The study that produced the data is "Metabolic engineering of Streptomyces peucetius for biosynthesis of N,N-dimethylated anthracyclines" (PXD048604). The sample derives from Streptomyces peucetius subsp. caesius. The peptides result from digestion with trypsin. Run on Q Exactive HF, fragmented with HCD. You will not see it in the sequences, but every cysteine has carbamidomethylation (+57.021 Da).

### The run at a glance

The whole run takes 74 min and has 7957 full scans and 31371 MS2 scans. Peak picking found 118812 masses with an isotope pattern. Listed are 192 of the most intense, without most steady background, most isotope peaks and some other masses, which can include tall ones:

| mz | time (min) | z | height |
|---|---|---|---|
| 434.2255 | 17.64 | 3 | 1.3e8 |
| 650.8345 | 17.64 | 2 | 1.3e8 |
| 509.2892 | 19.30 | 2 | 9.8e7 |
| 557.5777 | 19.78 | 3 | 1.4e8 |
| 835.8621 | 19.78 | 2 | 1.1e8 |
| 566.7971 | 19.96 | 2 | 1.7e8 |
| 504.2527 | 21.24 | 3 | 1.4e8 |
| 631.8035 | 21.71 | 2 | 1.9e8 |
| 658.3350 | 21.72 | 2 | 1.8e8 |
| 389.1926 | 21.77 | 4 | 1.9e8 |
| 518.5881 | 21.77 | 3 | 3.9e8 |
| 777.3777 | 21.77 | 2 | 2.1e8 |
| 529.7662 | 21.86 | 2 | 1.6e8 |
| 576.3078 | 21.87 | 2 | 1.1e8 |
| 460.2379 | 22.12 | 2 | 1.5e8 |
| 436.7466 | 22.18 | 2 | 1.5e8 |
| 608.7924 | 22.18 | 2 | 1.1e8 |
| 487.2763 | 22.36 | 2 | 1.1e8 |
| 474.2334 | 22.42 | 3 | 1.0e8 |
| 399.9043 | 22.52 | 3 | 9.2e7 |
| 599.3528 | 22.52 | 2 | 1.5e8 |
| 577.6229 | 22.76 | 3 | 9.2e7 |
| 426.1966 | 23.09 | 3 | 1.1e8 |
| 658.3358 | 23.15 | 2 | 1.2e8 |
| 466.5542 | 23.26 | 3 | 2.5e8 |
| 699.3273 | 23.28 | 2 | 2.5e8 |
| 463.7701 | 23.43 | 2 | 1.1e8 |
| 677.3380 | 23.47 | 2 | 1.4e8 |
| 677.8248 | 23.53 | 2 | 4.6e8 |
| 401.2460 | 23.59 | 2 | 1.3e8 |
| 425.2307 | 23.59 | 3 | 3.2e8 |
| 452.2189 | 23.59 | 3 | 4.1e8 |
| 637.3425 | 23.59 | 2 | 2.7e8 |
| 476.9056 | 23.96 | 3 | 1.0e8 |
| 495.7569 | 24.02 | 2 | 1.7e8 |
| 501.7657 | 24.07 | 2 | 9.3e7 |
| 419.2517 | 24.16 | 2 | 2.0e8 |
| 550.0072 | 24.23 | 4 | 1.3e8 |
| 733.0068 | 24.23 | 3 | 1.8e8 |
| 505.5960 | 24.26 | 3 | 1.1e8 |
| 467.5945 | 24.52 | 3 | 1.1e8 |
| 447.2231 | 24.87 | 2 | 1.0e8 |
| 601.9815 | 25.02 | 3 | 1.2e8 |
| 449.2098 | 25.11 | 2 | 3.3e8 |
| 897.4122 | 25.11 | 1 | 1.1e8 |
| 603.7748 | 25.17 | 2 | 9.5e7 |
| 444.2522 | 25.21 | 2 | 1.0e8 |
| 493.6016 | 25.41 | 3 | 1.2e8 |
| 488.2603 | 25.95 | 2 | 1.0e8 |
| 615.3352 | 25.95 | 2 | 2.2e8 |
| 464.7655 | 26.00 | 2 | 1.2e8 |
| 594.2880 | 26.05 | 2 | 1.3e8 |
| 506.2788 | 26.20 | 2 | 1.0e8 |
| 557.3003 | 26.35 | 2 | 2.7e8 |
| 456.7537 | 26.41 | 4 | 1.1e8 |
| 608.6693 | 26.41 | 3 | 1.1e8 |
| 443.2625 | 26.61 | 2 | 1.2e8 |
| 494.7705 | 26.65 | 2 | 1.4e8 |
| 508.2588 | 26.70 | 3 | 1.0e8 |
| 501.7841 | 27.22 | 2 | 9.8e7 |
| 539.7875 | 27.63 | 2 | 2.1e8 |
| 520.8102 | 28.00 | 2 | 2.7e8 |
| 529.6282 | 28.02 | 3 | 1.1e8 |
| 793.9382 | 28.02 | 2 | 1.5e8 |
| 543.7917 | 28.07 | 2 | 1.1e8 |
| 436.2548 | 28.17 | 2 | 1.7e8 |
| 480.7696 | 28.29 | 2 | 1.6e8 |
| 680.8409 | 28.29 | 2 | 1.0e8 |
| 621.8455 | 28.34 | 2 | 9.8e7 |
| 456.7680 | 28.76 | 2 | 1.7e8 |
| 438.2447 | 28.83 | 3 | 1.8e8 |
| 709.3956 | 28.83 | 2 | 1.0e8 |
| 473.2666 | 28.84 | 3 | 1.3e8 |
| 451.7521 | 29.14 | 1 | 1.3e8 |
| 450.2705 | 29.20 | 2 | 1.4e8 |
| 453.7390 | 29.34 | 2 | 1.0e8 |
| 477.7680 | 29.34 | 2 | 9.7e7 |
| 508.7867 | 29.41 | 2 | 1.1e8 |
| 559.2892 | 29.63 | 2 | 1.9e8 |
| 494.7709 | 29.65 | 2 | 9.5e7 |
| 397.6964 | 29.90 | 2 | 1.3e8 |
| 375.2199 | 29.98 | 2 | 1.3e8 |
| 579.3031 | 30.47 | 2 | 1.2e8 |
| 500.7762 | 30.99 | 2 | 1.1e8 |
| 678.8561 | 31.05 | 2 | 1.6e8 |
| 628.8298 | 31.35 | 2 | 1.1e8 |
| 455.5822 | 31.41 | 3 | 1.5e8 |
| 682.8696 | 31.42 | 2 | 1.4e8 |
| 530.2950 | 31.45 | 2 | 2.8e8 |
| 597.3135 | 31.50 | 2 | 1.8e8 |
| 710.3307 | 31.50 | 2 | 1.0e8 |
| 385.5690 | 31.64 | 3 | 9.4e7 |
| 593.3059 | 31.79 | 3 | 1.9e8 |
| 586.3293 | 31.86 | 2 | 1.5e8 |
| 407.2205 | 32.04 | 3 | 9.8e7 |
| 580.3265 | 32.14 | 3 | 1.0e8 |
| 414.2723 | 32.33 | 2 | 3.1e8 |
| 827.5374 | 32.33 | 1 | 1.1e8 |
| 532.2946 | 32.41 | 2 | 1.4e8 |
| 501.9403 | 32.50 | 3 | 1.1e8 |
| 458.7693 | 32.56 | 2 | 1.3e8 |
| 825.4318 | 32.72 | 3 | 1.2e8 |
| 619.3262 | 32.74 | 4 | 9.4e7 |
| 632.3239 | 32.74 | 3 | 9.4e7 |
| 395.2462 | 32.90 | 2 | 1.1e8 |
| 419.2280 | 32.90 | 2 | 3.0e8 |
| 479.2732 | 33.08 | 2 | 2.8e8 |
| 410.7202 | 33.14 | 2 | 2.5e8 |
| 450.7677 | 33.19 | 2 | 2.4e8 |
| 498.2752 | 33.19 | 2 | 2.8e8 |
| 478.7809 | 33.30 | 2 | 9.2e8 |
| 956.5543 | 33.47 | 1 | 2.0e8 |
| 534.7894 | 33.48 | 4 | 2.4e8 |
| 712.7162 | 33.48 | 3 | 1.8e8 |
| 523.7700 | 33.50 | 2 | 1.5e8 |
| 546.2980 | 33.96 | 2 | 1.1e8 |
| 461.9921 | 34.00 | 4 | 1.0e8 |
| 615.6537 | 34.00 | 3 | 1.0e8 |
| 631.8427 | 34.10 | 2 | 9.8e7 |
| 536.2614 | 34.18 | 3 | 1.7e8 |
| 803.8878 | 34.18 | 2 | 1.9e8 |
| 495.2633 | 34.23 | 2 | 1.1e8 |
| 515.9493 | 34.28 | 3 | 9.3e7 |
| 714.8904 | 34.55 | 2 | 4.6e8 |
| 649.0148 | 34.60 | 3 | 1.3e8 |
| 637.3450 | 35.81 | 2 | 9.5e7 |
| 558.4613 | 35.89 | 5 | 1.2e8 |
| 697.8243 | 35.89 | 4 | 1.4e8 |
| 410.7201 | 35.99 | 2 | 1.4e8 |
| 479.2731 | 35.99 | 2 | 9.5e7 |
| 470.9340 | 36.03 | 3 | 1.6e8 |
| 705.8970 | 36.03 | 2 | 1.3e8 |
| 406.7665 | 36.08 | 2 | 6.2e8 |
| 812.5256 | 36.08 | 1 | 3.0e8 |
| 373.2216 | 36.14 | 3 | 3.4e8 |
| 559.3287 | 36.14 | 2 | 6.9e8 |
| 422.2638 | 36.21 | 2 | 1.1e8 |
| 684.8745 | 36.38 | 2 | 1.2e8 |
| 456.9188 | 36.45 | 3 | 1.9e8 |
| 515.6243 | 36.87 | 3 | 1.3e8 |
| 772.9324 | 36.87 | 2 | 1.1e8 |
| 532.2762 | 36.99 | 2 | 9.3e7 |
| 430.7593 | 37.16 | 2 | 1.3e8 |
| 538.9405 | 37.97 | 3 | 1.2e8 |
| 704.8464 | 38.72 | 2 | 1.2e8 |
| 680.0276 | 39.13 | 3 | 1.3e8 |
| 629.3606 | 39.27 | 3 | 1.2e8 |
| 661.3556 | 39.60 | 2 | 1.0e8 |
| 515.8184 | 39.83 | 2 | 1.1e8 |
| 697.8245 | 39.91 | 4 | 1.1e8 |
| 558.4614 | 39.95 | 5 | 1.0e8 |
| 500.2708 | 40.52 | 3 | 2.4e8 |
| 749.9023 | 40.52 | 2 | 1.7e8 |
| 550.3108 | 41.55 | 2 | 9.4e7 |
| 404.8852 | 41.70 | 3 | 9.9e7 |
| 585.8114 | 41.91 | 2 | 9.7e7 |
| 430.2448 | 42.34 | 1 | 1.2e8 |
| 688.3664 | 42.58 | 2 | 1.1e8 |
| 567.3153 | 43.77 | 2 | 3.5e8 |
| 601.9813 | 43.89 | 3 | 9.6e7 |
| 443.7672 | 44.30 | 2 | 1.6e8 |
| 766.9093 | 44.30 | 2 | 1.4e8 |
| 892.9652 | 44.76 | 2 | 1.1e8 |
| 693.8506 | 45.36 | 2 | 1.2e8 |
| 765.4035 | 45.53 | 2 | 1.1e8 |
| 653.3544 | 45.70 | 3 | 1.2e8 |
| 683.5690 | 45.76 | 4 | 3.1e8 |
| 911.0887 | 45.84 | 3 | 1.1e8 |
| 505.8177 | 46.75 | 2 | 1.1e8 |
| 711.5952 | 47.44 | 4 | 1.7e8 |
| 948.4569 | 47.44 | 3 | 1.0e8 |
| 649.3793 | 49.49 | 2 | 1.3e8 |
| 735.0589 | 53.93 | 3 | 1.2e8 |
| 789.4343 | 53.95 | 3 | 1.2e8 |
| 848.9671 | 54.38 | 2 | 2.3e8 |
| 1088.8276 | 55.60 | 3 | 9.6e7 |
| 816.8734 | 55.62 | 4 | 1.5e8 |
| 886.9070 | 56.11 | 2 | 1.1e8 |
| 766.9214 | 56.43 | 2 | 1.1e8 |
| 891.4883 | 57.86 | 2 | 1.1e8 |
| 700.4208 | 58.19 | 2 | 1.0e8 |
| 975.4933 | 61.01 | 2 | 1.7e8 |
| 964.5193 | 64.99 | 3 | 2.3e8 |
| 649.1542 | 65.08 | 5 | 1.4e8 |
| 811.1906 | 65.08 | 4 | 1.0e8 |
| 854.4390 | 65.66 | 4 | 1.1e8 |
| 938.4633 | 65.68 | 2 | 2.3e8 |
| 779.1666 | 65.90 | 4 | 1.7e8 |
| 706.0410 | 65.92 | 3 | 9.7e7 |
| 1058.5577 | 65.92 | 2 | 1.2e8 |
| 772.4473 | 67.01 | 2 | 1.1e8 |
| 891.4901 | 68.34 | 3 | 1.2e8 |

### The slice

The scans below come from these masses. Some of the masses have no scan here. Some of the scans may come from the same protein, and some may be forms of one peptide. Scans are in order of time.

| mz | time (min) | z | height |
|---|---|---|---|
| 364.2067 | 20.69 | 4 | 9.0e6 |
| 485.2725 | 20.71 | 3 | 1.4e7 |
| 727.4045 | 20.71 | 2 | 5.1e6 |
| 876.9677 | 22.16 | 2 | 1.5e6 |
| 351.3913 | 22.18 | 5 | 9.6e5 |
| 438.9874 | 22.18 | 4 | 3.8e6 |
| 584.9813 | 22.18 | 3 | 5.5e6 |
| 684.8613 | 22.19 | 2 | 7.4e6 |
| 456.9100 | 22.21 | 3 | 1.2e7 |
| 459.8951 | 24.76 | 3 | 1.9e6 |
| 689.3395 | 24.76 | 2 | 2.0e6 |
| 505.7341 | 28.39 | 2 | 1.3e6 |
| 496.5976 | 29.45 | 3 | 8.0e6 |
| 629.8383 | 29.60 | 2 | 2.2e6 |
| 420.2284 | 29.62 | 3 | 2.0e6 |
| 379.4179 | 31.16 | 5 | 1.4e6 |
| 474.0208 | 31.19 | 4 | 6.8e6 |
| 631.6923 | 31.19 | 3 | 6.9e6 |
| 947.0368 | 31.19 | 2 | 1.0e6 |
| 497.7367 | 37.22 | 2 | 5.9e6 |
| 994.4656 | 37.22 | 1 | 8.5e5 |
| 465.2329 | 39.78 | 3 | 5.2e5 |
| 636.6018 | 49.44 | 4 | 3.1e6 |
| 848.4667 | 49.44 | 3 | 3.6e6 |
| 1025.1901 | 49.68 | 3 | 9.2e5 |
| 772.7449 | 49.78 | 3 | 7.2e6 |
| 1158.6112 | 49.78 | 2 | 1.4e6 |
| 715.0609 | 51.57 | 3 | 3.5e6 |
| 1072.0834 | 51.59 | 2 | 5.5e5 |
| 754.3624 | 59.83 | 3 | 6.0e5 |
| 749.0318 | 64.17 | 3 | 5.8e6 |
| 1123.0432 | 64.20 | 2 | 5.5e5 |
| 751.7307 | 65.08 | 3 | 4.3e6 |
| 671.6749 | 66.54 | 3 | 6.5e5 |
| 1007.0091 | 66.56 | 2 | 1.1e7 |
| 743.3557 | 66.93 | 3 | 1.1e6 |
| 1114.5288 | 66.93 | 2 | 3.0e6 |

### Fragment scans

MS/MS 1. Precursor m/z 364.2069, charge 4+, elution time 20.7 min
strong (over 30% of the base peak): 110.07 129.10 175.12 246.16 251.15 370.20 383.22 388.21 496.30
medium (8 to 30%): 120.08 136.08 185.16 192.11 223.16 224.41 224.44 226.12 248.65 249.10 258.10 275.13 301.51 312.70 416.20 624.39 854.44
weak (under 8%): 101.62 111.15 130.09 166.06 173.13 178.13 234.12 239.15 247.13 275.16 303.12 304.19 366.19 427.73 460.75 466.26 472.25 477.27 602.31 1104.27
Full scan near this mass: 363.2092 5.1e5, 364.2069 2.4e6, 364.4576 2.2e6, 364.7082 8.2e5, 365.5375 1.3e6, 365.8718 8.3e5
Peak labels:
175.12  y1
246.16  y2
383.22  y3
192.11  y3^2
496.30  y4
248.65  y4^2
624.39  y5
312.70  y5^2
854.44  y7
427.73  y7^2
477.27  y8^2
251.15  b2
388.21  b3
366.19  y3-NH3
304.19  y5-NH3^2
370.20  b3-H2O
223.16  a2
247.13  int(HH-CO)
275.13  int(HH)
110.07  imm(H)
Best hit: LHHLVDDKLHAR
Match probability: 99%
Could also be: none

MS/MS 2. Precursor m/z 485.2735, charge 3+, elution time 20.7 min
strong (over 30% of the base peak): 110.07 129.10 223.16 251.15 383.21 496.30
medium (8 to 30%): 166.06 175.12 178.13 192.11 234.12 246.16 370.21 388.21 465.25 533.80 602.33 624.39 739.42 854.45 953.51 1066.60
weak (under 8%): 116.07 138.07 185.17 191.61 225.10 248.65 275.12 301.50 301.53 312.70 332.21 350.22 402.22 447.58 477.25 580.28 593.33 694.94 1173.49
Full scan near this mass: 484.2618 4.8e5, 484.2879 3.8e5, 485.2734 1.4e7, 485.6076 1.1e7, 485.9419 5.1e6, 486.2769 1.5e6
The same neutral mass as scan 1, at another charge and at about the same time. Shared peaks include scan 1's y3, y3^2, y4, y4^2, y5, y5^2, y7 and y8^2.
Peak labels:
175.12  y1
246.16  y2
383.21  y3
192.11  y3^2
496.30  y4
248.65  y4^2
624.39  y5
312.70  y5^2
739.42  y6
370.21  y6^2
854.45  y7
953.51  y8
477.25  y8^2
1066.60  y9
533.80  y9^2
602.33  y10^2
447.58  y11^3
251.15  b2
388.21  b3
593.33  y10-H2O^2
223.16  a2
275.12  int(HH)
350.22  int(HLV)
465.25  int(HLVD)
110.07  imm(H)
Best hit: LHHLVDDKLHAR
Match probability: 99%
Could also be: none

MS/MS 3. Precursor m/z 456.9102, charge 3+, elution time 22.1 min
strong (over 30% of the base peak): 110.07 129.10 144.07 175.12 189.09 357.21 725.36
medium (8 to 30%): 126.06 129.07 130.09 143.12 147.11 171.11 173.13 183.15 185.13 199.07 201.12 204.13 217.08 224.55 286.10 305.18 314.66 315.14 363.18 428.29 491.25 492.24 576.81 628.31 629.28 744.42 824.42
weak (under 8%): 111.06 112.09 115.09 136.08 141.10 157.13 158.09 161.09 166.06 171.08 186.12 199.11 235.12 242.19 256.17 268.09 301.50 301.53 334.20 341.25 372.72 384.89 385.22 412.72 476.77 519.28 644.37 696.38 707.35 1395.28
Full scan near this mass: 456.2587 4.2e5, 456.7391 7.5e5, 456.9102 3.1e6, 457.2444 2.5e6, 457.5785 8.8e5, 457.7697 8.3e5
Peak labels:
147.11  y1
204.13  y2
305.18  y3
491.25  y5
628.31  y6
314.66  y6^2
725.36  y7
363.18  y7^2
824.42  y8
412.72  y8^2
476.77  y9^2
384.89  y11^3
217.08  b2
644.37  b6
129.10  y1-H2O
130.09  y1-NH3
186.12  y2-H2O
707.35  y7-H2O
199.07  b2-H2O
286.10  b3-H2O
189.09  a2
341.25  int(LKV)
428.29  int(SLKV)
110.07  imm(H)
385.22  y11^3 M+1
Best hit: DTSLKVPHGETGK
Match probability: 99%
Could also be: none

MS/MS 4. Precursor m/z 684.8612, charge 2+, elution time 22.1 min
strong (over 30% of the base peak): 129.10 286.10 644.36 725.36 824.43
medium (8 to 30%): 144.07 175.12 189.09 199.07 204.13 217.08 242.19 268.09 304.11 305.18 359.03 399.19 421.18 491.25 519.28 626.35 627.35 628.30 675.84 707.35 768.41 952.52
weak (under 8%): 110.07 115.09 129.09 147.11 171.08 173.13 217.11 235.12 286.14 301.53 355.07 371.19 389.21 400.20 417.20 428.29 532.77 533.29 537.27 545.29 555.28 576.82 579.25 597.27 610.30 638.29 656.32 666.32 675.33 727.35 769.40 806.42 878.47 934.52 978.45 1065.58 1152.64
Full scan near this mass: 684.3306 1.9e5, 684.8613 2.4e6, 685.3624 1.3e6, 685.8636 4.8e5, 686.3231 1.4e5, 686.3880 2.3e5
The same neutral mass as scan 3, at another charge and at about the same time. The peaks in common include that scan's b6, y1, y2, y3, y5, y6, y7 and y8.
Peak labels:
147.11  y1
204.13  y2
305.18  y3
491.25  y5
628.30  y6
725.36  y7
824.43  y8
952.52  y9
1152.64  y11
576.82  y11^2
627.35  y12^2
217.08  b2
304.11  b3
417.20  b4
545.29  b5
644.36  b6
878.47  b8
532.77  b10^2
129.10  y1-H2O
610.30  y6-H2O
707.35  y7-H2O
806.42  y8-H2O
934.52  y9-H2O
199.07  b2-H2O
286.10  b3-H2O
399.19  b4-H2O
626.35  b6-H2O
189.09  a2
389.21  a4
235.12  int(PH)
242.19  int(LK)
421.18  int(PHGE)
428.29  int(SLKV)
579.25  int(PHGETG)
110.07  imm(H)
Best hit: DTSLKVPHGETGK
Match probability: 99%
Could also be: none

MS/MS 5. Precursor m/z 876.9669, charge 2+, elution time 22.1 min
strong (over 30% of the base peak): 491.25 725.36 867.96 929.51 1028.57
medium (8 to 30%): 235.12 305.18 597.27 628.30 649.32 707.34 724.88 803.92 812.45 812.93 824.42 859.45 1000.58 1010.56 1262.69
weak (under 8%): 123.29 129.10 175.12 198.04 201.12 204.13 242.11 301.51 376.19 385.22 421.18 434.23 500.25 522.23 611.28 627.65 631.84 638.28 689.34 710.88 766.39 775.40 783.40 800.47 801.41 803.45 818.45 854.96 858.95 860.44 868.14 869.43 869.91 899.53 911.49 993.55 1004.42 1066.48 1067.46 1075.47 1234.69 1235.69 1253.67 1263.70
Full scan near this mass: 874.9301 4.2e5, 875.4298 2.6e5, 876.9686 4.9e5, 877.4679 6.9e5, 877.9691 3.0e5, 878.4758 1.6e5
Relative to scan 3, the neutral mass is about 384.21 Da heavier. The peaks in common include that scan's y2, y3, y5, y6, y7 and y8. Shifted by that mass: scan 3's b6 to 1028.57 (b9 here).
Peak labels:
204.13  y2
305.18  y3
434.23  y4
491.25  y5
628.30  y6
725.36  y7
824.42  y8
1253.67  y12
812.45  y15^2
385.22  b3
500.25  b4
801.41  b7
929.51  b8
1028.57  b9
1262.69  b11
631.84  b11^2
724.88  b13^2
775.40  b14^2
803.92  b15^2
129.10  y1-H2O
611.28  y6-NH3
707.34  y7-H2O
1235.69  y12-H2O
803.45  y15-H2O^2
783.40  b7-H2O
911.49  b8-H2O
1010.56  b9-H2O
766.39  b14-H2O^2
201.12  a2
1000.58  a9
1234.69  a11
867.96  p-H2O^2
235.12  int(PH)
421.18  int(PHGE)
522.23  int(PHGET)
Best hit: EVRDTSLKVPHGETGK
Match probability: 99%
Could also be: none

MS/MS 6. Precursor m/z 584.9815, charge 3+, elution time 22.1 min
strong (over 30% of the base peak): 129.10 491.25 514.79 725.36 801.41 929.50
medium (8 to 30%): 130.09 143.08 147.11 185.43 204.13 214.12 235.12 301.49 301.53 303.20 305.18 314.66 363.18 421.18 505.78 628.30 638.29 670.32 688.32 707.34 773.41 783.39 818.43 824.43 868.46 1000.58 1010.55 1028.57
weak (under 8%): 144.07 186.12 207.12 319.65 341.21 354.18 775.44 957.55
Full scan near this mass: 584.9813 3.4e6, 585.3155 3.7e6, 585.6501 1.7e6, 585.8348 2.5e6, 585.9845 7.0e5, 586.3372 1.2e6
The same neutral mass as scan 5, in a different charge state and at about the same time. Shared peaks include scan 5's b8, b9, y2, y3, y5, y6, y7 and y8.
Peak labels:
147.11  y1
204.13  y2
305.18  y3
491.25  y5
628.30  y6
314.66  y6^2
725.36  y7
363.18  y7^2
824.43  y8
688.32  b6
801.41  b7
929.50  b8
1028.57  b9
514.79  b9^2
129.10  y1-H2O
130.09  y1-NH3
186.12  y2-H2O
707.34  y7-H2O
354.18  y7-H2O^2
670.32  b6-H2O
783.39  b7-H2O
1010.55  b9-H2O
505.78  b9-H2O^2
773.41  a7
1000.58  a9
207.12  int(PH-CO)
235.12  int(PH)
421.18  int(PHGE)
Best hit: EVRDTSLKVPHGETGK
Match probability: 99%
Could also be: none
Probably co-isolated: AAAAALRQDVGK [z=2] - b2 143.08, b3 214.12, y3 303.20, b9 868.46, y9 957.55

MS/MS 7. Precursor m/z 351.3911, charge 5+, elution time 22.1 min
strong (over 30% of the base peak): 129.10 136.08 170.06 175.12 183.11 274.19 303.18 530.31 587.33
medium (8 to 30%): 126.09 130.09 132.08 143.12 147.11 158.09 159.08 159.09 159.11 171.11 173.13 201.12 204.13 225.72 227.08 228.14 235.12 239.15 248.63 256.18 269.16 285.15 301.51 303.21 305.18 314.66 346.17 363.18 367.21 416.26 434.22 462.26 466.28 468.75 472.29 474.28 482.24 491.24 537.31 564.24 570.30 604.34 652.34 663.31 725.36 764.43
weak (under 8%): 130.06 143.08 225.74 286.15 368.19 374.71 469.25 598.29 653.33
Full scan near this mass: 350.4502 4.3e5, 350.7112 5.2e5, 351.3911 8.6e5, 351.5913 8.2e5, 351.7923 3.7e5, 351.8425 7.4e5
The same neutral mass as scan 5, in a different charge state and at about the same time. The peaks in common include scan 5's y2, y3, y4, y5 and y7.
Peak labels:
147.11  y1
204.13  y2
305.18  y3
434.22  y4
491.24  y5
314.66  y6^2
725.36  y7
363.18  y7^2
129.10  y1-H2O
130.09  y1-NH3
367.21  b3-H2O
368.19  b3-NH3
482.24  b4-H2O
201.12  a2
Best hit: EVRDTSLKVPHGETGK
Match probability: 90%
Could also be: none

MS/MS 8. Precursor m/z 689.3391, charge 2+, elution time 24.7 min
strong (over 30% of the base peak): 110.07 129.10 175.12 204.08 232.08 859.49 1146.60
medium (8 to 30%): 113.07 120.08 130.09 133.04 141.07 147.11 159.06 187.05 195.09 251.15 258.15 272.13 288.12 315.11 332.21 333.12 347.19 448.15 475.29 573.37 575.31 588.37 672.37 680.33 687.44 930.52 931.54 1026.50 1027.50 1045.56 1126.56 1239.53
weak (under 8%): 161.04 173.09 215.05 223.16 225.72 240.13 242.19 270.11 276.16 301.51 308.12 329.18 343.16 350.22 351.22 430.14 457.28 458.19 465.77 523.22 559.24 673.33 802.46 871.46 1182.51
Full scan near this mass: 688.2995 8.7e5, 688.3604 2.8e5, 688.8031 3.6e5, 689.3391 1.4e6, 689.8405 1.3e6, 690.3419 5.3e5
Peak labels:
147.11  y1
276.16  y2
347.19  y3
475.29  y4
588.37  y5
687.44  y6
859.49  y8
465.77  y9^2
1045.56  y10
1146.60  y11
232.08  b2
333.12  b3
448.15  b4
129.10  y1-H2O
130.09  y1-NH3
258.15  y2-H2O
329.18  y3-H2O
457.28  y4-H2O
315.11  b3-H2O
430.14  b4-H2O
133.04  a1
204.08  a2
680.33  p-H2O^2
173.09  int(AT)
242.19  int(IK)
270.11  int(ATD-H2O)
272.13  int(GDV)
288.12  int(ATD)
343.16  int(AGDV)
Best hit: CATDAGDVIKAEK
Match probability: 99%
Could also be: none

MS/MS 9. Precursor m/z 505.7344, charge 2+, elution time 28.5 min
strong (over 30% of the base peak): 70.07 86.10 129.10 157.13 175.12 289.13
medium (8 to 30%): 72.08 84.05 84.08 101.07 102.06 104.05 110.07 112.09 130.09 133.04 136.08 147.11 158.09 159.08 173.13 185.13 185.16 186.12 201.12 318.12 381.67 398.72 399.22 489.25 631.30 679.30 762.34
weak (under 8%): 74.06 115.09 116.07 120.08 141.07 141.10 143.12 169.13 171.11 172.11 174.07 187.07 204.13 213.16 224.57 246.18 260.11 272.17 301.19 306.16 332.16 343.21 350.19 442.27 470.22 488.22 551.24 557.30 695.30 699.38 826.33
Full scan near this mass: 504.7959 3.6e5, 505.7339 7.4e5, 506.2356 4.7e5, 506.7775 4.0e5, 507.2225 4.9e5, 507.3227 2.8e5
Peak labels:
175.12  y1
306.16  y2
551.24  y4
679.30  y6
826.33  y7
470.22  y8^2
185.13  b2
332.16  b3
158.09  y1-NH3
289.13  y2-NH3
762.34  y7-CH4SO
157.13  a2
86.10  imm(L/I)
104.05  imm(M)
112.09  imm(R-NH3)
Best hit: ALM[+15.9949]GANMMR
Match probability: 98%
Could also be: none

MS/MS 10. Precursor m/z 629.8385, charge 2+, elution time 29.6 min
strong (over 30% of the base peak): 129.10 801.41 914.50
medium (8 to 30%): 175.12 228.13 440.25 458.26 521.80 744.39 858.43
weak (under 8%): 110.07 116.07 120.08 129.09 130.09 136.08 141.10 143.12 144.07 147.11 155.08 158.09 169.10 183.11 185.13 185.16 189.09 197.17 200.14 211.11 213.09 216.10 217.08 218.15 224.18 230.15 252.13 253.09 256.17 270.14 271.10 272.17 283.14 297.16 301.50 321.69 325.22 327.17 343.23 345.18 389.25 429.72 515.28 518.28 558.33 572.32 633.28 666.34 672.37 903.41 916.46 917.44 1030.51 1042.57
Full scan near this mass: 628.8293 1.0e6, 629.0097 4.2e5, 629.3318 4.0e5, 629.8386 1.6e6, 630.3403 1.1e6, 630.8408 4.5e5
Peak labels:
175.12  y1
389.25  y3
744.39  y6
801.41  y7
914.50  y8
521.80  y9^2
572.32  y10^2
217.08  b2
345.18  b3
458.26  b4
515.28  b5
158.09  y1-NH3
327.17  b3-H2O
440.25  b4-H2O
189.09  a2
155.08  int(GP)
230.15  int(TK)
325.22  int(TKL-H2O)
343.23  int(TKL)
Best hit: DTKLGPEEITR
Match probability: 99%
Could also be: none

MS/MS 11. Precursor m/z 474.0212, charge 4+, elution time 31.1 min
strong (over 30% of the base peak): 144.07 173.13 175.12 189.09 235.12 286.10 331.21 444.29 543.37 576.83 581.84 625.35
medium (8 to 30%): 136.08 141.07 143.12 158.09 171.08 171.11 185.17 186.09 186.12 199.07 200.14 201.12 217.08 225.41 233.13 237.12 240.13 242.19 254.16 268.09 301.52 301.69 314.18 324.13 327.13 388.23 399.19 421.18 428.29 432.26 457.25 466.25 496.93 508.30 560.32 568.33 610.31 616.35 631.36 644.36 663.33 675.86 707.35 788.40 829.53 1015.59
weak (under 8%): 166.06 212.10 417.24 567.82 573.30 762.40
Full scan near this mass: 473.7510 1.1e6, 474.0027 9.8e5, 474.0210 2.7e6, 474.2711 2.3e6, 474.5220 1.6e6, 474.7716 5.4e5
Compared with scan 3, the neutral mass is about 524.35 Da heavier. Shared peaks include scan 3's b2 and b6. Moved by the same mass, divided by the ion's charge: scan 3's y3 to 829.53 (y8 here), y5 to 1015.59 (y10 here), y6^2 to 576.83 (y11^2 here), y7^2 to 625.35 (y12^2 here).
Peak labels:
175.12  y1
331.21  y3
444.29  y4
543.37  y5
829.53  y8
1015.59  y10
508.30  y10^2
576.83  y11^2
625.35  y12^2
417.24  y12^3
217.08  b2
644.36  b6
675.86  b13^2
158.09  y1-NH3
314.18  y3-NH3
567.82  y11-H2O^2
616.35  y12-H2O^2
199.07  b2-H2O
286.10  b3-H2O
399.19  b4-H2O
189.09  a2
143.12  int(IG-CO)
171.11  int(IG)
173.13  int(SL-CO)
186.12  int(GK)
201.12  int(SL)
235.12  int(PH)
242.19  int(LK)
428.29  int(SLKV)
568.33  y11-H2O^2 M+1
Best hit: DTSLKVPHGETGKVIGVR
Match probability: 99%
Could also be: none

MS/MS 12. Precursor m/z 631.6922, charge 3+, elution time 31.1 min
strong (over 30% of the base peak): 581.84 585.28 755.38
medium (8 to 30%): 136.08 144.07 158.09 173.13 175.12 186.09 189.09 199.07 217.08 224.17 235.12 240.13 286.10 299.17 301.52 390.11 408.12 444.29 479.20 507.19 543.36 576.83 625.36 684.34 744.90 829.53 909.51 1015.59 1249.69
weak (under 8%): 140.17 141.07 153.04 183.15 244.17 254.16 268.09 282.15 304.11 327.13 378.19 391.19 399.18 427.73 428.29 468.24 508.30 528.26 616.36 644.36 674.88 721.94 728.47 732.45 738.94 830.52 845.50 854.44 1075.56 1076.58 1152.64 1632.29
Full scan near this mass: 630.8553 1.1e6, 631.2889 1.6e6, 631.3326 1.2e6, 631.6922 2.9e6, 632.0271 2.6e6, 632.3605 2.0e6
Same neutral mass as scan 11, at another charge and at about the same time. Shared peaks include that scan's y1, y4, y5, y8, y10, y10^2, y11^2 and y12^2.
Peak labels:
175.12  y1
444.29  y4
543.36  y5
728.47  y7
829.53  y8
1015.59  y10
508.30  y10^2
1152.64  y11
576.83  y11^2
1249.69  y12
625.36  y12^2
674.88  y13^2
738.94  y14^2
217.08  b2
304.11  b3
644.36  b6
468.24  b9^2
158.09  y1-NH3
616.36  y12-H2O^2
199.07  b2-H2O
286.10  b3-H2O
399.18  b4-H2O
189.09  a2
428.29  int(SLKV)
Best hit: DTSLKVPHGETGKVIGVR
Match probability: 99%
Could also be: none

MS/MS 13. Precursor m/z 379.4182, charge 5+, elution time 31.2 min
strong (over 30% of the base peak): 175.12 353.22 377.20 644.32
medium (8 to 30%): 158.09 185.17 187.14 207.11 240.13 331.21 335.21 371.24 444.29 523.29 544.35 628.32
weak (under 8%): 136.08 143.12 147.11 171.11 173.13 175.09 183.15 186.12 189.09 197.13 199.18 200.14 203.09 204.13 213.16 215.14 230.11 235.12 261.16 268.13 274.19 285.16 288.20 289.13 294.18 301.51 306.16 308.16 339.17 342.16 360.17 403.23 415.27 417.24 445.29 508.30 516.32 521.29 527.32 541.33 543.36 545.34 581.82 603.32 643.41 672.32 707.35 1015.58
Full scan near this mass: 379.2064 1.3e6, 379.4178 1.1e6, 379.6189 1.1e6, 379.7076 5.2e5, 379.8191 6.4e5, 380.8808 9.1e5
Same neutral mass as scan 12, at another charge and at about the same time. The peaks in common include that scan's y1, y4, y5 and y10^2.
Peak labels:
175.12  y1
274.19  y2
331.21  y3
444.29  y4
543.36  y5
415.27  y8^2
508.30  y10^2
417.24  y12^3
158.09  y1-NH3
189.09  a2
Best hit: DTSLKVPHGETGKVIGVR
Match probability: 90%
Could also be: none

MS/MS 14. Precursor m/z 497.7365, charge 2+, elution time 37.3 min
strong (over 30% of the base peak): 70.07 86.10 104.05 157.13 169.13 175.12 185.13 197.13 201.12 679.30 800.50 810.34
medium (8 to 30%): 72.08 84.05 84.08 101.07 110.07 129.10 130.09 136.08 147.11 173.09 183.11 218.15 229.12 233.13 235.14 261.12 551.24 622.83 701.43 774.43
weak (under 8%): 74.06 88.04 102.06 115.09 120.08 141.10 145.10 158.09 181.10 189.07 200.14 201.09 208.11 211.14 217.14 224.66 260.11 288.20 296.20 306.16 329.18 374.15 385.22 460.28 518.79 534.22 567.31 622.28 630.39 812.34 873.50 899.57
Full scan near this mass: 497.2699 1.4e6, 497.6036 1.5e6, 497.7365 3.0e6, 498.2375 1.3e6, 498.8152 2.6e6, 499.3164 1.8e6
Against scan 9, this peptide measures about 16.00 Da lighter. Shared peaks include that scan's b2, y1, y2, y4 and y6. Moved by the same mass: that scan's y7 to 810.34.
Peak labels:
175.12  y1
306.16  y2
551.24  y4
622.28  y5
679.30  y6
810.34  y7
185.13  b2
158.09  y1-NH3
534.22  y4-NH3
157.13  a2
260.11  int(MGA)
374.15  int(MGAN)
86.10  imm(L/I)
104.05  imm(M)
Best hit: ALMGANMMR
Match probability: 99%
Could also be: none

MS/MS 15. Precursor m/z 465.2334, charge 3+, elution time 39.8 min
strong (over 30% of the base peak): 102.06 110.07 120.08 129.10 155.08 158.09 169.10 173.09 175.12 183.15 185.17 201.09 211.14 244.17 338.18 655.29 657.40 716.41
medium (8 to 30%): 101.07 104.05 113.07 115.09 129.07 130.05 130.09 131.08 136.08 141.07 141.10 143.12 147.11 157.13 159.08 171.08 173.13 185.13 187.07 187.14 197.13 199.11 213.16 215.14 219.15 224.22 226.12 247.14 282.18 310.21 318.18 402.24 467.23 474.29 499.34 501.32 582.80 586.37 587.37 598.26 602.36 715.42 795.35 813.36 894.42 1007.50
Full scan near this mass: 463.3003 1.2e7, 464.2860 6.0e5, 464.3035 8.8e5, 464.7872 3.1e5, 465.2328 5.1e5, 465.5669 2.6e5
Peak labels:
175.12  y1
338.18  y2
467.23  y3
598.26  y4
655.29  y5
813.36  y7
201.09  b2
158.09  y1-NH3
795.35  y7-H2O
894.42  y8-H2O
1007.50  y9-H2O
173.09  a2
282.18  int(APL)
310.21  int(PLV)
102.06  imm(E)
104.05  imm(M)
136.08  imm(Y)
Best hit: AEAPLVGTGMEYR
Match probability: 99%
Could also be: none

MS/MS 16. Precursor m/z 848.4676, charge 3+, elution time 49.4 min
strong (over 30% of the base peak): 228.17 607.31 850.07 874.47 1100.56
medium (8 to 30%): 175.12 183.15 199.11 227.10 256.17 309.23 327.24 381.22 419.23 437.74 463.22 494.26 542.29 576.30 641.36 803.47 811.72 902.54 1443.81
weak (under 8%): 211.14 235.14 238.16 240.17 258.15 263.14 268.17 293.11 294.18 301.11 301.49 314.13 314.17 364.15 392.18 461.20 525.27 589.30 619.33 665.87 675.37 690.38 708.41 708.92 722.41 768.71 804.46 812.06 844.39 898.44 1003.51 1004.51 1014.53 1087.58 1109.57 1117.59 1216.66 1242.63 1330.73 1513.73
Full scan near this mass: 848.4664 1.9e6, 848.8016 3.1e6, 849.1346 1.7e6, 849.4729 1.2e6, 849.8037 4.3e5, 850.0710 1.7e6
Peak labels:
294.18  y2
381.22  y3
607.31  y5
874.47  y8
437.74  y8^2
1003.51  y9
1100.56  y10
1513.73  y14
228.17  b2
327.24  b3
690.38  b6
803.47  b7
902.54  b8
1330.73  b12
665.87  b12^2
1443.81  b13
722.41  b13^2
589.30  y5-H2O
211.14  b2-NH3
309.23  b3-H2O
199.11  int(PE-CO)
227.10  int(PE)
235.14  int(VY-CO)
263.14  int(VY)
268.17  int(PGI)
293.11  int(YE)
301.11  int(GEN)
314.13  int(PES)
314.17  int(EAI)
364.15  int(YEA)
392.18  int(VYE)
461.20  int(PESF)
463.22  int(VYEA)
494.26  int(PEPGI)
Best hit: VKVYEAIVKGENIPEPGIPESFK
Match probability: 99%
Could also be: none

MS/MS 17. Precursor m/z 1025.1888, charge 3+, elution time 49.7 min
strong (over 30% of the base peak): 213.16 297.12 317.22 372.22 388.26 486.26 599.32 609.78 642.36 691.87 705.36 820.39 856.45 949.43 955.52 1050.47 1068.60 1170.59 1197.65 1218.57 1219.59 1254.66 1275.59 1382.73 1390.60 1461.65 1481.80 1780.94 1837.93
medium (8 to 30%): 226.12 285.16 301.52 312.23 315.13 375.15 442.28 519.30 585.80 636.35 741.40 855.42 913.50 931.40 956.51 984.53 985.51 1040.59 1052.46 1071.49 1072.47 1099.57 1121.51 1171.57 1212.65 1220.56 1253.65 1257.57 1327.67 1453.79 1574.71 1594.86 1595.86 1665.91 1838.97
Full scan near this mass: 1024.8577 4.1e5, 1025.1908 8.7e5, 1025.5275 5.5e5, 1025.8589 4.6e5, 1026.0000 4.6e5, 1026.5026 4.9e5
Peak labels:
317.22  y3
388.26  y4
213.16  b2
312.23  b3
856.45  b8
955.52  b9
1068.60  b10
1197.65  b11
599.32  b11^2
1254.66  b12
1382.73  b13
691.87  b13^2
1481.80  b14
741.40  b14^2
1594.86  b15
1665.91  b16
1780.94  b17
1837.93  b18
226.12  int(GPA)
285.16  int(GQV)
297.12  int(EGQ-H2O)
315.13  int(EGQ)
1595.86  b15 M+1
Best hit: VIVSEGDRVIEGQVLADGPATENGEM[+15.9949]ALGK at M+3
Match probability: 65%
Could also be: VIVSEGDRVIEGQVLADGP[+15.9949]ATENGEMALGK at M+3 (30%); VIVSEGDRVIEGQVLADGPATEN[+0.9840]GEM[+15.9949]ALGK at M+2 (5%)

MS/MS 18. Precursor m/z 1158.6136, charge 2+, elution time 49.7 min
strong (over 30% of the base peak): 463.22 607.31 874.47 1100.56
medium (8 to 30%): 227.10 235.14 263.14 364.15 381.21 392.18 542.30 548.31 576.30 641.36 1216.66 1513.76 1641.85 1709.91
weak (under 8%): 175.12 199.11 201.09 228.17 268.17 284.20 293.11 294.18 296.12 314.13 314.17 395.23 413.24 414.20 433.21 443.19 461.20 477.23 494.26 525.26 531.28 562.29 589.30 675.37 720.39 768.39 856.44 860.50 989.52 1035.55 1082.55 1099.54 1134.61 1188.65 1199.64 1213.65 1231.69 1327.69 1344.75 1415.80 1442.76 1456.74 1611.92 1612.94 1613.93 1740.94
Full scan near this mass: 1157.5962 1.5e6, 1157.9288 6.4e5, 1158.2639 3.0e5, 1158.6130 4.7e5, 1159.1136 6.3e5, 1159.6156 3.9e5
Relative to scan 16, the neutral mass is about 227.17 Da lighter. The peaks in common include scan 16's y2, y3, y5, y8, y10 and y14. Moved by the same mass: that scan's b6 to 463.22 (b4 here), b7 to 576.30 (b5 here), b8 to 675.37 (b6 here), b13 to 1216.66 (b11 here).
Peak labels:
294.18  y2
381.21  y3
607.31  y5
720.39  y6
874.47  y8
1100.56  y10
1213.65  y11
1327.69  y12
1456.74  y13
1513.76  y14
1641.85  y15
1740.94  y16
263.14  b2
392.18  b3
463.22  b4
576.30  b5
675.37  b6
860.50  b8
989.52  b9
1216.66  b11
1442.76  b13
1709.91  b16
589.30  y5-H2O
856.44  y8-H2O
1082.55  y10-H2O
1199.64  b11-NH3
235.14  a2
548.31  a5
199.11  int(PE-CO)
201.09  int(EA)
227.10  int(PE)
228.17  int(VK)
268.17  int(PGI)
284.20  int(AIV)
293.11  int(YE)
296.12  int(PES-H2O)
314.13  int(PES)
314.17  int(EAI)
364.15  int(YEA)
413.24  int(EAIV)
414.20  int(GENI)
461.20  int(PESF)
477.23  int(YEAI)
494.26  int(PEPGI)
Best hit: VYEAIVKGENIPEPGIPESFK
Match probability: 99%
Could also be: none

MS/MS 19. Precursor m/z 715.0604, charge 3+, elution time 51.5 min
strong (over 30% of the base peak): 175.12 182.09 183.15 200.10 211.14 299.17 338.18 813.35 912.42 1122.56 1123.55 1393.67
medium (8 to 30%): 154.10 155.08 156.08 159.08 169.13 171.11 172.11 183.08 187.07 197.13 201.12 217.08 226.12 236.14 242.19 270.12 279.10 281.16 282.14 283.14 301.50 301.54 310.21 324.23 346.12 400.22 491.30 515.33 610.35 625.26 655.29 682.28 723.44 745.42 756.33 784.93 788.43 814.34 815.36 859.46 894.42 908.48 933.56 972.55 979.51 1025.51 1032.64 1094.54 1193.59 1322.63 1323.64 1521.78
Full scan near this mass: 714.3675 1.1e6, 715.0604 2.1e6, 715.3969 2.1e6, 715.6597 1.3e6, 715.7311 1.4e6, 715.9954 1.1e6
Against scan 15, this peptide measures about 749.48 Da heavier. Shared peaks include that scan's y1, y2, y5 and y7.
Peak labels:
175.12  y1
338.18  y2
655.29  y5
756.33  y6
813.35  y7
912.42  y8
1025.51  y9
1122.56  y10
1193.59  y11
1322.63  y12
1393.67  y13
1521.78  y14
972.55  y18^2
200.10  b2
299.17  b3
894.42  y8-H2O
182.09  b2-H2O
183.08  b2-NH3
281.16  b3-H2O
282.14  b3-NH3
491.30  b5-H2O
172.11  a2
159.08  int(GT)
169.13  int(VP-CO)
183.15  int(PL-CO)
197.13  int(VP)
211.14  int(PL)
242.19  int(IK)
310.21  int(VPL)
324.23  int(PLI)
400.22  int(KAEA)
1323.64  y12 M+1
Best hit: QAVPLIKAEAPLVGTGMEYR
Match probability: 99%
Could also be: none
Probably co-isolated: GIYDAYTELNLR [z=2] - b2 171.11, y4 515.33, y6 745.42, y7 908.48, y9 1094.54

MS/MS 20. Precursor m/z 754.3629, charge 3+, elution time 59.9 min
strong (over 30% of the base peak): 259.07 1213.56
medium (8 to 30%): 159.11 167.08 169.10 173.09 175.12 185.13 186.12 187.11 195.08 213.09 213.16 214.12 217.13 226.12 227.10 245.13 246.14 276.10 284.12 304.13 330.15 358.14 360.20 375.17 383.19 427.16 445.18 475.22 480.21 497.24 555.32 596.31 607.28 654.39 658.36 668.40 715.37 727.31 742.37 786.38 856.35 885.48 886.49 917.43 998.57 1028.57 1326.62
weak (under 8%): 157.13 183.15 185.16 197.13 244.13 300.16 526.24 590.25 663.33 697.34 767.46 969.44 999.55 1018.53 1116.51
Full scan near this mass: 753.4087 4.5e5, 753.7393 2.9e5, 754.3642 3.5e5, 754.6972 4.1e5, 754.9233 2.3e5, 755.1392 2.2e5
Peak labels:
175.12  y1
360.20  y3
475.22  y4
590.25  y5
727.31  y6
856.35  y7
969.44  y8
1116.51  y9
1213.56  y10
607.28  y10^2
1326.62  y11
276.10  b2
375.17  b3
259.07  b2-NH3
358.14  b3-NH3
445.18  b4-NH3
786.38  b8-H2O
917.43  b9-H2O
226.12  int(ATA-H2O)
244.13  int(ATA)
304.13  int(TAM)
Best hit: QM[+15.9949]VSVATAMIPFLEHDDANR
Match probability: 99%
Could also be: none

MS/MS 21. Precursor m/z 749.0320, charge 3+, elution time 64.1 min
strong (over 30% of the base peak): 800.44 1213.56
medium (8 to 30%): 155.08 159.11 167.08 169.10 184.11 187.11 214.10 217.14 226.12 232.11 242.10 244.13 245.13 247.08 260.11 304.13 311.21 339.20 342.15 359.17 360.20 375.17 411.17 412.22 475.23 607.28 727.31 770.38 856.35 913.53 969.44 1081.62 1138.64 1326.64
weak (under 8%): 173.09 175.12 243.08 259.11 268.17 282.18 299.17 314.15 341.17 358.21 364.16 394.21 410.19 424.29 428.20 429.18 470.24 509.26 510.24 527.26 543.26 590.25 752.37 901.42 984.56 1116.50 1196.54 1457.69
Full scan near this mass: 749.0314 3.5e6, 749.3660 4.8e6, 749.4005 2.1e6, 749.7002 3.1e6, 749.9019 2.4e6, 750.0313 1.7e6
Relative to scan 20, the neutral mass is about 15.99 Da lighter. The peaks in common include that scan's y5, y6, y7, y8, y9, y10, y10^2 and y11. Shifted by that mass: that scan's b2 to 260.11, b3 to 359.17.
Peak labels:
175.12  y1
360.20  y3
475.23  y4
590.25  y5
727.31  y6
364.16  y6^2
856.35  y7
969.44  y8
1116.50  y9
1213.56  y10
607.28  y10^2
1326.64  y11
1457.69  y12
260.11  b2
359.17  b3
1196.54  y10-NH3
242.10  b2-H2O
243.08  b2-NH3
341.17  b3-H2O
342.15  b3-NH3
428.20  b4-H2O
429.18  b4-NH3
527.26  b5-H2O
770.38  b8-H2O
901.42  b9-H2O
232.11  a2
155.08  int(AT-H2O)
159.11  int(VS-CO)
169.10  int(VS-H2O)
173.09  int(AT)
187.11  int(VS)
217.14  int(PF-CO)
226.12  int(ATA-H2O)
244.13  int(ATA)
245.13  int(PF)
304.13  int(TAM)
358.21  int(IPF)
375.17  int(ATAM)
Best hit: QMVSVATAMIPFLEHDDANR
Match probability: 99%
Could also be: none

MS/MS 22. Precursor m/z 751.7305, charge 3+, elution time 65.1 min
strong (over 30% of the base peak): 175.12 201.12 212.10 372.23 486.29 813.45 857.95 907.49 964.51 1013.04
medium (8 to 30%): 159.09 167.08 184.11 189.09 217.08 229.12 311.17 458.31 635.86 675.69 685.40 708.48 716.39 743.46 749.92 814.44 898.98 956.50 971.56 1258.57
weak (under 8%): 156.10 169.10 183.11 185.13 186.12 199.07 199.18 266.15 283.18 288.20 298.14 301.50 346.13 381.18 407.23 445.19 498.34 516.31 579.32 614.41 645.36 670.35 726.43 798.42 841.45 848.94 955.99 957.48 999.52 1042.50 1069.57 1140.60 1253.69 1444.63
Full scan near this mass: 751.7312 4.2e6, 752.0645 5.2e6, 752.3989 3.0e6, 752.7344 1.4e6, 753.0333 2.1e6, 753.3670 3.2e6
Peak labels:
175.12  y1
288.20  y2
458.31  y4
614.41  y5
743.46  y6
372.23  y6^2
971.56  y8
486.29  y8^2
579.32  y10^2
635.86  y11^2
685.40  y12^2
749.92  y13^2
814.44  y14^2
857.95  y15^2
907.49  y16^2
964.51  y17^2
1013.04  y18^2
675.69  y18^3
1069.57  y19^2
229.12  b2
726.43  y6-NH3
841.45  y7-NH3
1140.60  y10-NH3
1253.69  y11-NH3
848.94  y15-H2O^2
898.98  y16-NH3^2
201.12  a2
184.11  int(PN-CO)
185.13  int(LA)
189.09  int(SE-CO)
199.07  int(SE-H2O)
212.10  int(PN)
217.08  int(SE)
311.17  int(PNV)
346.13  int(SEE)
445.19  int(VSEE)
Best hit: DIPNVSEEVLADLDERGIIR
Match probability: 99%
Could also be: none

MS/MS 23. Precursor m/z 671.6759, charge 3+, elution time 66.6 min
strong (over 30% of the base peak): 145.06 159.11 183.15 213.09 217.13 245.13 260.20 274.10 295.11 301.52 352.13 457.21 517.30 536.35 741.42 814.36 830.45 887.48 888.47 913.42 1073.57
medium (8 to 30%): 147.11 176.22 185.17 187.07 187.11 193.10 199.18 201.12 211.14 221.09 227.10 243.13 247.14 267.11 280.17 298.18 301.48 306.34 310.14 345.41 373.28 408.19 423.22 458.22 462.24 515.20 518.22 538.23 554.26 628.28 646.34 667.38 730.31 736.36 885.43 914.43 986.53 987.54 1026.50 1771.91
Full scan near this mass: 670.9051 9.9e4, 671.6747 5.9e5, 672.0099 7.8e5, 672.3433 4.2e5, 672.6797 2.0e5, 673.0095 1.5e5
Peak labels:
147.11  y1
260.20  y2
373.28  y3
536.35  y4
667.38  y5
830.45  y6
887.48  y7
986.53  y8
1073.57  y9
145.06  b2
274.10  b3
518.22  b5
730.31  b7
280.17  int(PIS-H2O)
298.18  int(PIS)
310.14  int(PDP)
352.13  int(GYM)
408.19  int(MYI)
423.22  int(PDPI)
457.21  int(PFPD)
515.20  int(GYMY)
554.26  int(PFPDP)
Best hit: SGEPFPDPISVGYMYILK
Match probability: 99%
Could also be: none

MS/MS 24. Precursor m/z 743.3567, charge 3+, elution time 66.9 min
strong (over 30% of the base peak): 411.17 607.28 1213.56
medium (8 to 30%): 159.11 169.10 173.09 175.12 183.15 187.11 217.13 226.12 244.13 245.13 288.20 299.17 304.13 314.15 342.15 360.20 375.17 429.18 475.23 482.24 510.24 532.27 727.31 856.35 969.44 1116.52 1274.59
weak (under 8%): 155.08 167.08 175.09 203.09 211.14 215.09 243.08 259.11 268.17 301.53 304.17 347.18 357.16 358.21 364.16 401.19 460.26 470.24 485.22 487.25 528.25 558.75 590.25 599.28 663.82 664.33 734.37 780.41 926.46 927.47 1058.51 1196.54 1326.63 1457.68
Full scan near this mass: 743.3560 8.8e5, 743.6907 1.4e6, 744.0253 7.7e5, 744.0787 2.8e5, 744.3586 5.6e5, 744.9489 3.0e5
Against scan 21, this peptide measures about 17.03 Da lighter. Shared peaks include that scan's y6^2, y7, y8, y9, y10, y10^2, y11 and y12. Shifted by that mass: scan 21's b2 to 243.08, b3 to 342.15.
Peak labels:
175.12  y1
360.20  y3
475.23  y4
590.25  y5
727.31  y6
364.16  y6^2
856.35  y7
969.44  y8
485.22  y8^2
1116.52  y9
558.75  y9^2
1213.56  y10
607.28  y10^2
1326.63  y11
663.82  y11^2
1457.68  y12
243.08  b2
342.15  b3
429.18  b4
528.25  b5
599.28  b6
1196.54  y10-NH3
411.17  b4-H2O
510.24  b5-H2O
215.09  a2
314.15  a3
401.19  a4
155.08  int(AT-H2O)
159.11  int(VS-CO)
169.10  int(VS-H2O)
173.09  int(AT)
175.09  int(AM-CO)
183.15  int(IP-CO)
187.11  int(VS)
203.09  int(AM)
211.14  int(IP)
217.13  int(PF-CO)
226.12  int(ATA-H2O)
244.13  int(ATA)
245.13  int(PF)
358.21  int(IPF)
375.17  int(ATAM)
487.25  int(PFLE)
664.33  y11^2 M+1
Best hit: [-17.0265]-QMVSVATAMIPFLEHDDANR
Match probability: 99%
Could also be: none

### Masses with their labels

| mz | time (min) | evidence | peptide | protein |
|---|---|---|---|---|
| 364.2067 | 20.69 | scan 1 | LHHLVDDKLHAR | rpoB |
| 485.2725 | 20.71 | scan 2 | LHHLVDDKLHAR | rpoB |
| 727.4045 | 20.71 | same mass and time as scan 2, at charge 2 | LHHLVDDKLHAR | rpoB |
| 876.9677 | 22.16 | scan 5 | EVRDTSLKVPHGETGK | rpoB |
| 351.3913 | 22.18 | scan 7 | EVRDTSLKVPHGETGK | rpoB |
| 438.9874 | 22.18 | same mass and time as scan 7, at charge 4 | EVRDTSLKVPHGETGK | rpoB |
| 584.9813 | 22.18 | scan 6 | EVRDTSLKVPHGETGK | rpoB |
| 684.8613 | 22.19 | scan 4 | DTSLKVPHGETGK | rpoB |
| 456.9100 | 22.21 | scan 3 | DTSLKVPHGETGK | rpoB |
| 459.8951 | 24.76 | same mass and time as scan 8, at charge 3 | CATDAGDVIKAEK | rpoB |
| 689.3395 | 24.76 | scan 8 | CATDAGDVIKAEK | rpoB |
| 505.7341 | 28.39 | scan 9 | ALM[+15.9949]GANMMR | rpoB |
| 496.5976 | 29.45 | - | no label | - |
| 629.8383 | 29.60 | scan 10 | DTKLGPEEITR | rpoB |
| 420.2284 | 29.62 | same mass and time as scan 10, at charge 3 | DTKLGPEEITR | rpoB |
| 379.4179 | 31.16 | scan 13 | DTSLKVPHGETGKVIGVR | rpoB |
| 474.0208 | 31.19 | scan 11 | DTSLKVPHGETGKVIGVR | rpoB |
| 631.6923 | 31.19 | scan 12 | DTSLKVPHGETGKVIGVR | rpoB |
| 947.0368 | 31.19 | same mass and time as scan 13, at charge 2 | DTSLKVPHGETGKVIGVR | rpoB |
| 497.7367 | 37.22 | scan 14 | ALMGANMMR | rpoB |
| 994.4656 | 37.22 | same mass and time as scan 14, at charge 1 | ALMGANMMR | rpoB |
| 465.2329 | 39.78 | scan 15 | AEAPLVGTGMEYR | rpoB |
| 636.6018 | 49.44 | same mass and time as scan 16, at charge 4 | VKVYEAIVKGENIPEPGIPESFK | rpoB |
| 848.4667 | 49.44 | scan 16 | VKVYEAIVKGENIPEPGIPESFK | rpoB |
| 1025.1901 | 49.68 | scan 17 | VIVSEGDRVIEGQVLADGPATENGEM[+15.9949]ALGK at M+3 (modification uncertain) | rpoB |
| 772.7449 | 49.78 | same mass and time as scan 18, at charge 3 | VYEAIVKGENIPEPGIPESFK | rpoB |
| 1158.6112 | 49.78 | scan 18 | VYEAIVKGENIPEPGIPESFK | rpoB |
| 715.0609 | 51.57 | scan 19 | QAVPLIKAEAPLVGTGMEYR | rpoB |
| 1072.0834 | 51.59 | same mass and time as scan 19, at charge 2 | QAVPLIKAEAPLVGTGMEYR | rpoB |
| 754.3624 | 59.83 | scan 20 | QM[+15.9949]VSVATAMIPFLEHDDANR | rpoB |
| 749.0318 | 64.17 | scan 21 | QMVSVATAMIPFLEHDDANR | rpoB |
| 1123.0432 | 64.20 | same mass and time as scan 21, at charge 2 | QMVSVATAMIPFLEHDDANR | rpoB |
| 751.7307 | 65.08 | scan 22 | DIPNVSEEVLADLDERGIIR | rpoB |
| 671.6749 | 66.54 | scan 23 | SGEPFPDPISVGYMYILK | rpoB |
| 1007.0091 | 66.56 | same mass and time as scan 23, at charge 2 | SGEPFPDPISVGYMYILK | rpoB |
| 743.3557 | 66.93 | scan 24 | [-17.0265]-QMVSVATAMIPFLEHDDANR | rpoB |
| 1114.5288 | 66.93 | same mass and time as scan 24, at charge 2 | [-17.0265]-QMVSVATAMIPFLEHDDANR | rpoB |

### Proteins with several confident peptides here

- Scans 1, 2, 3, 4, 5, 6, 7, 8, 9, 10, 11, 12, 13, 14, 15, 16, 17, 18, 19, 20, 21, 22, 23 and 24: 15 peptides of DNA-directed RNA polymerase subunit beta (rpoB, A0ABY6IC83). These scans cover residues 571-632, 674-703, 747-777, 817-837, 999-1028 and 1084-1106 of its 1160 residues.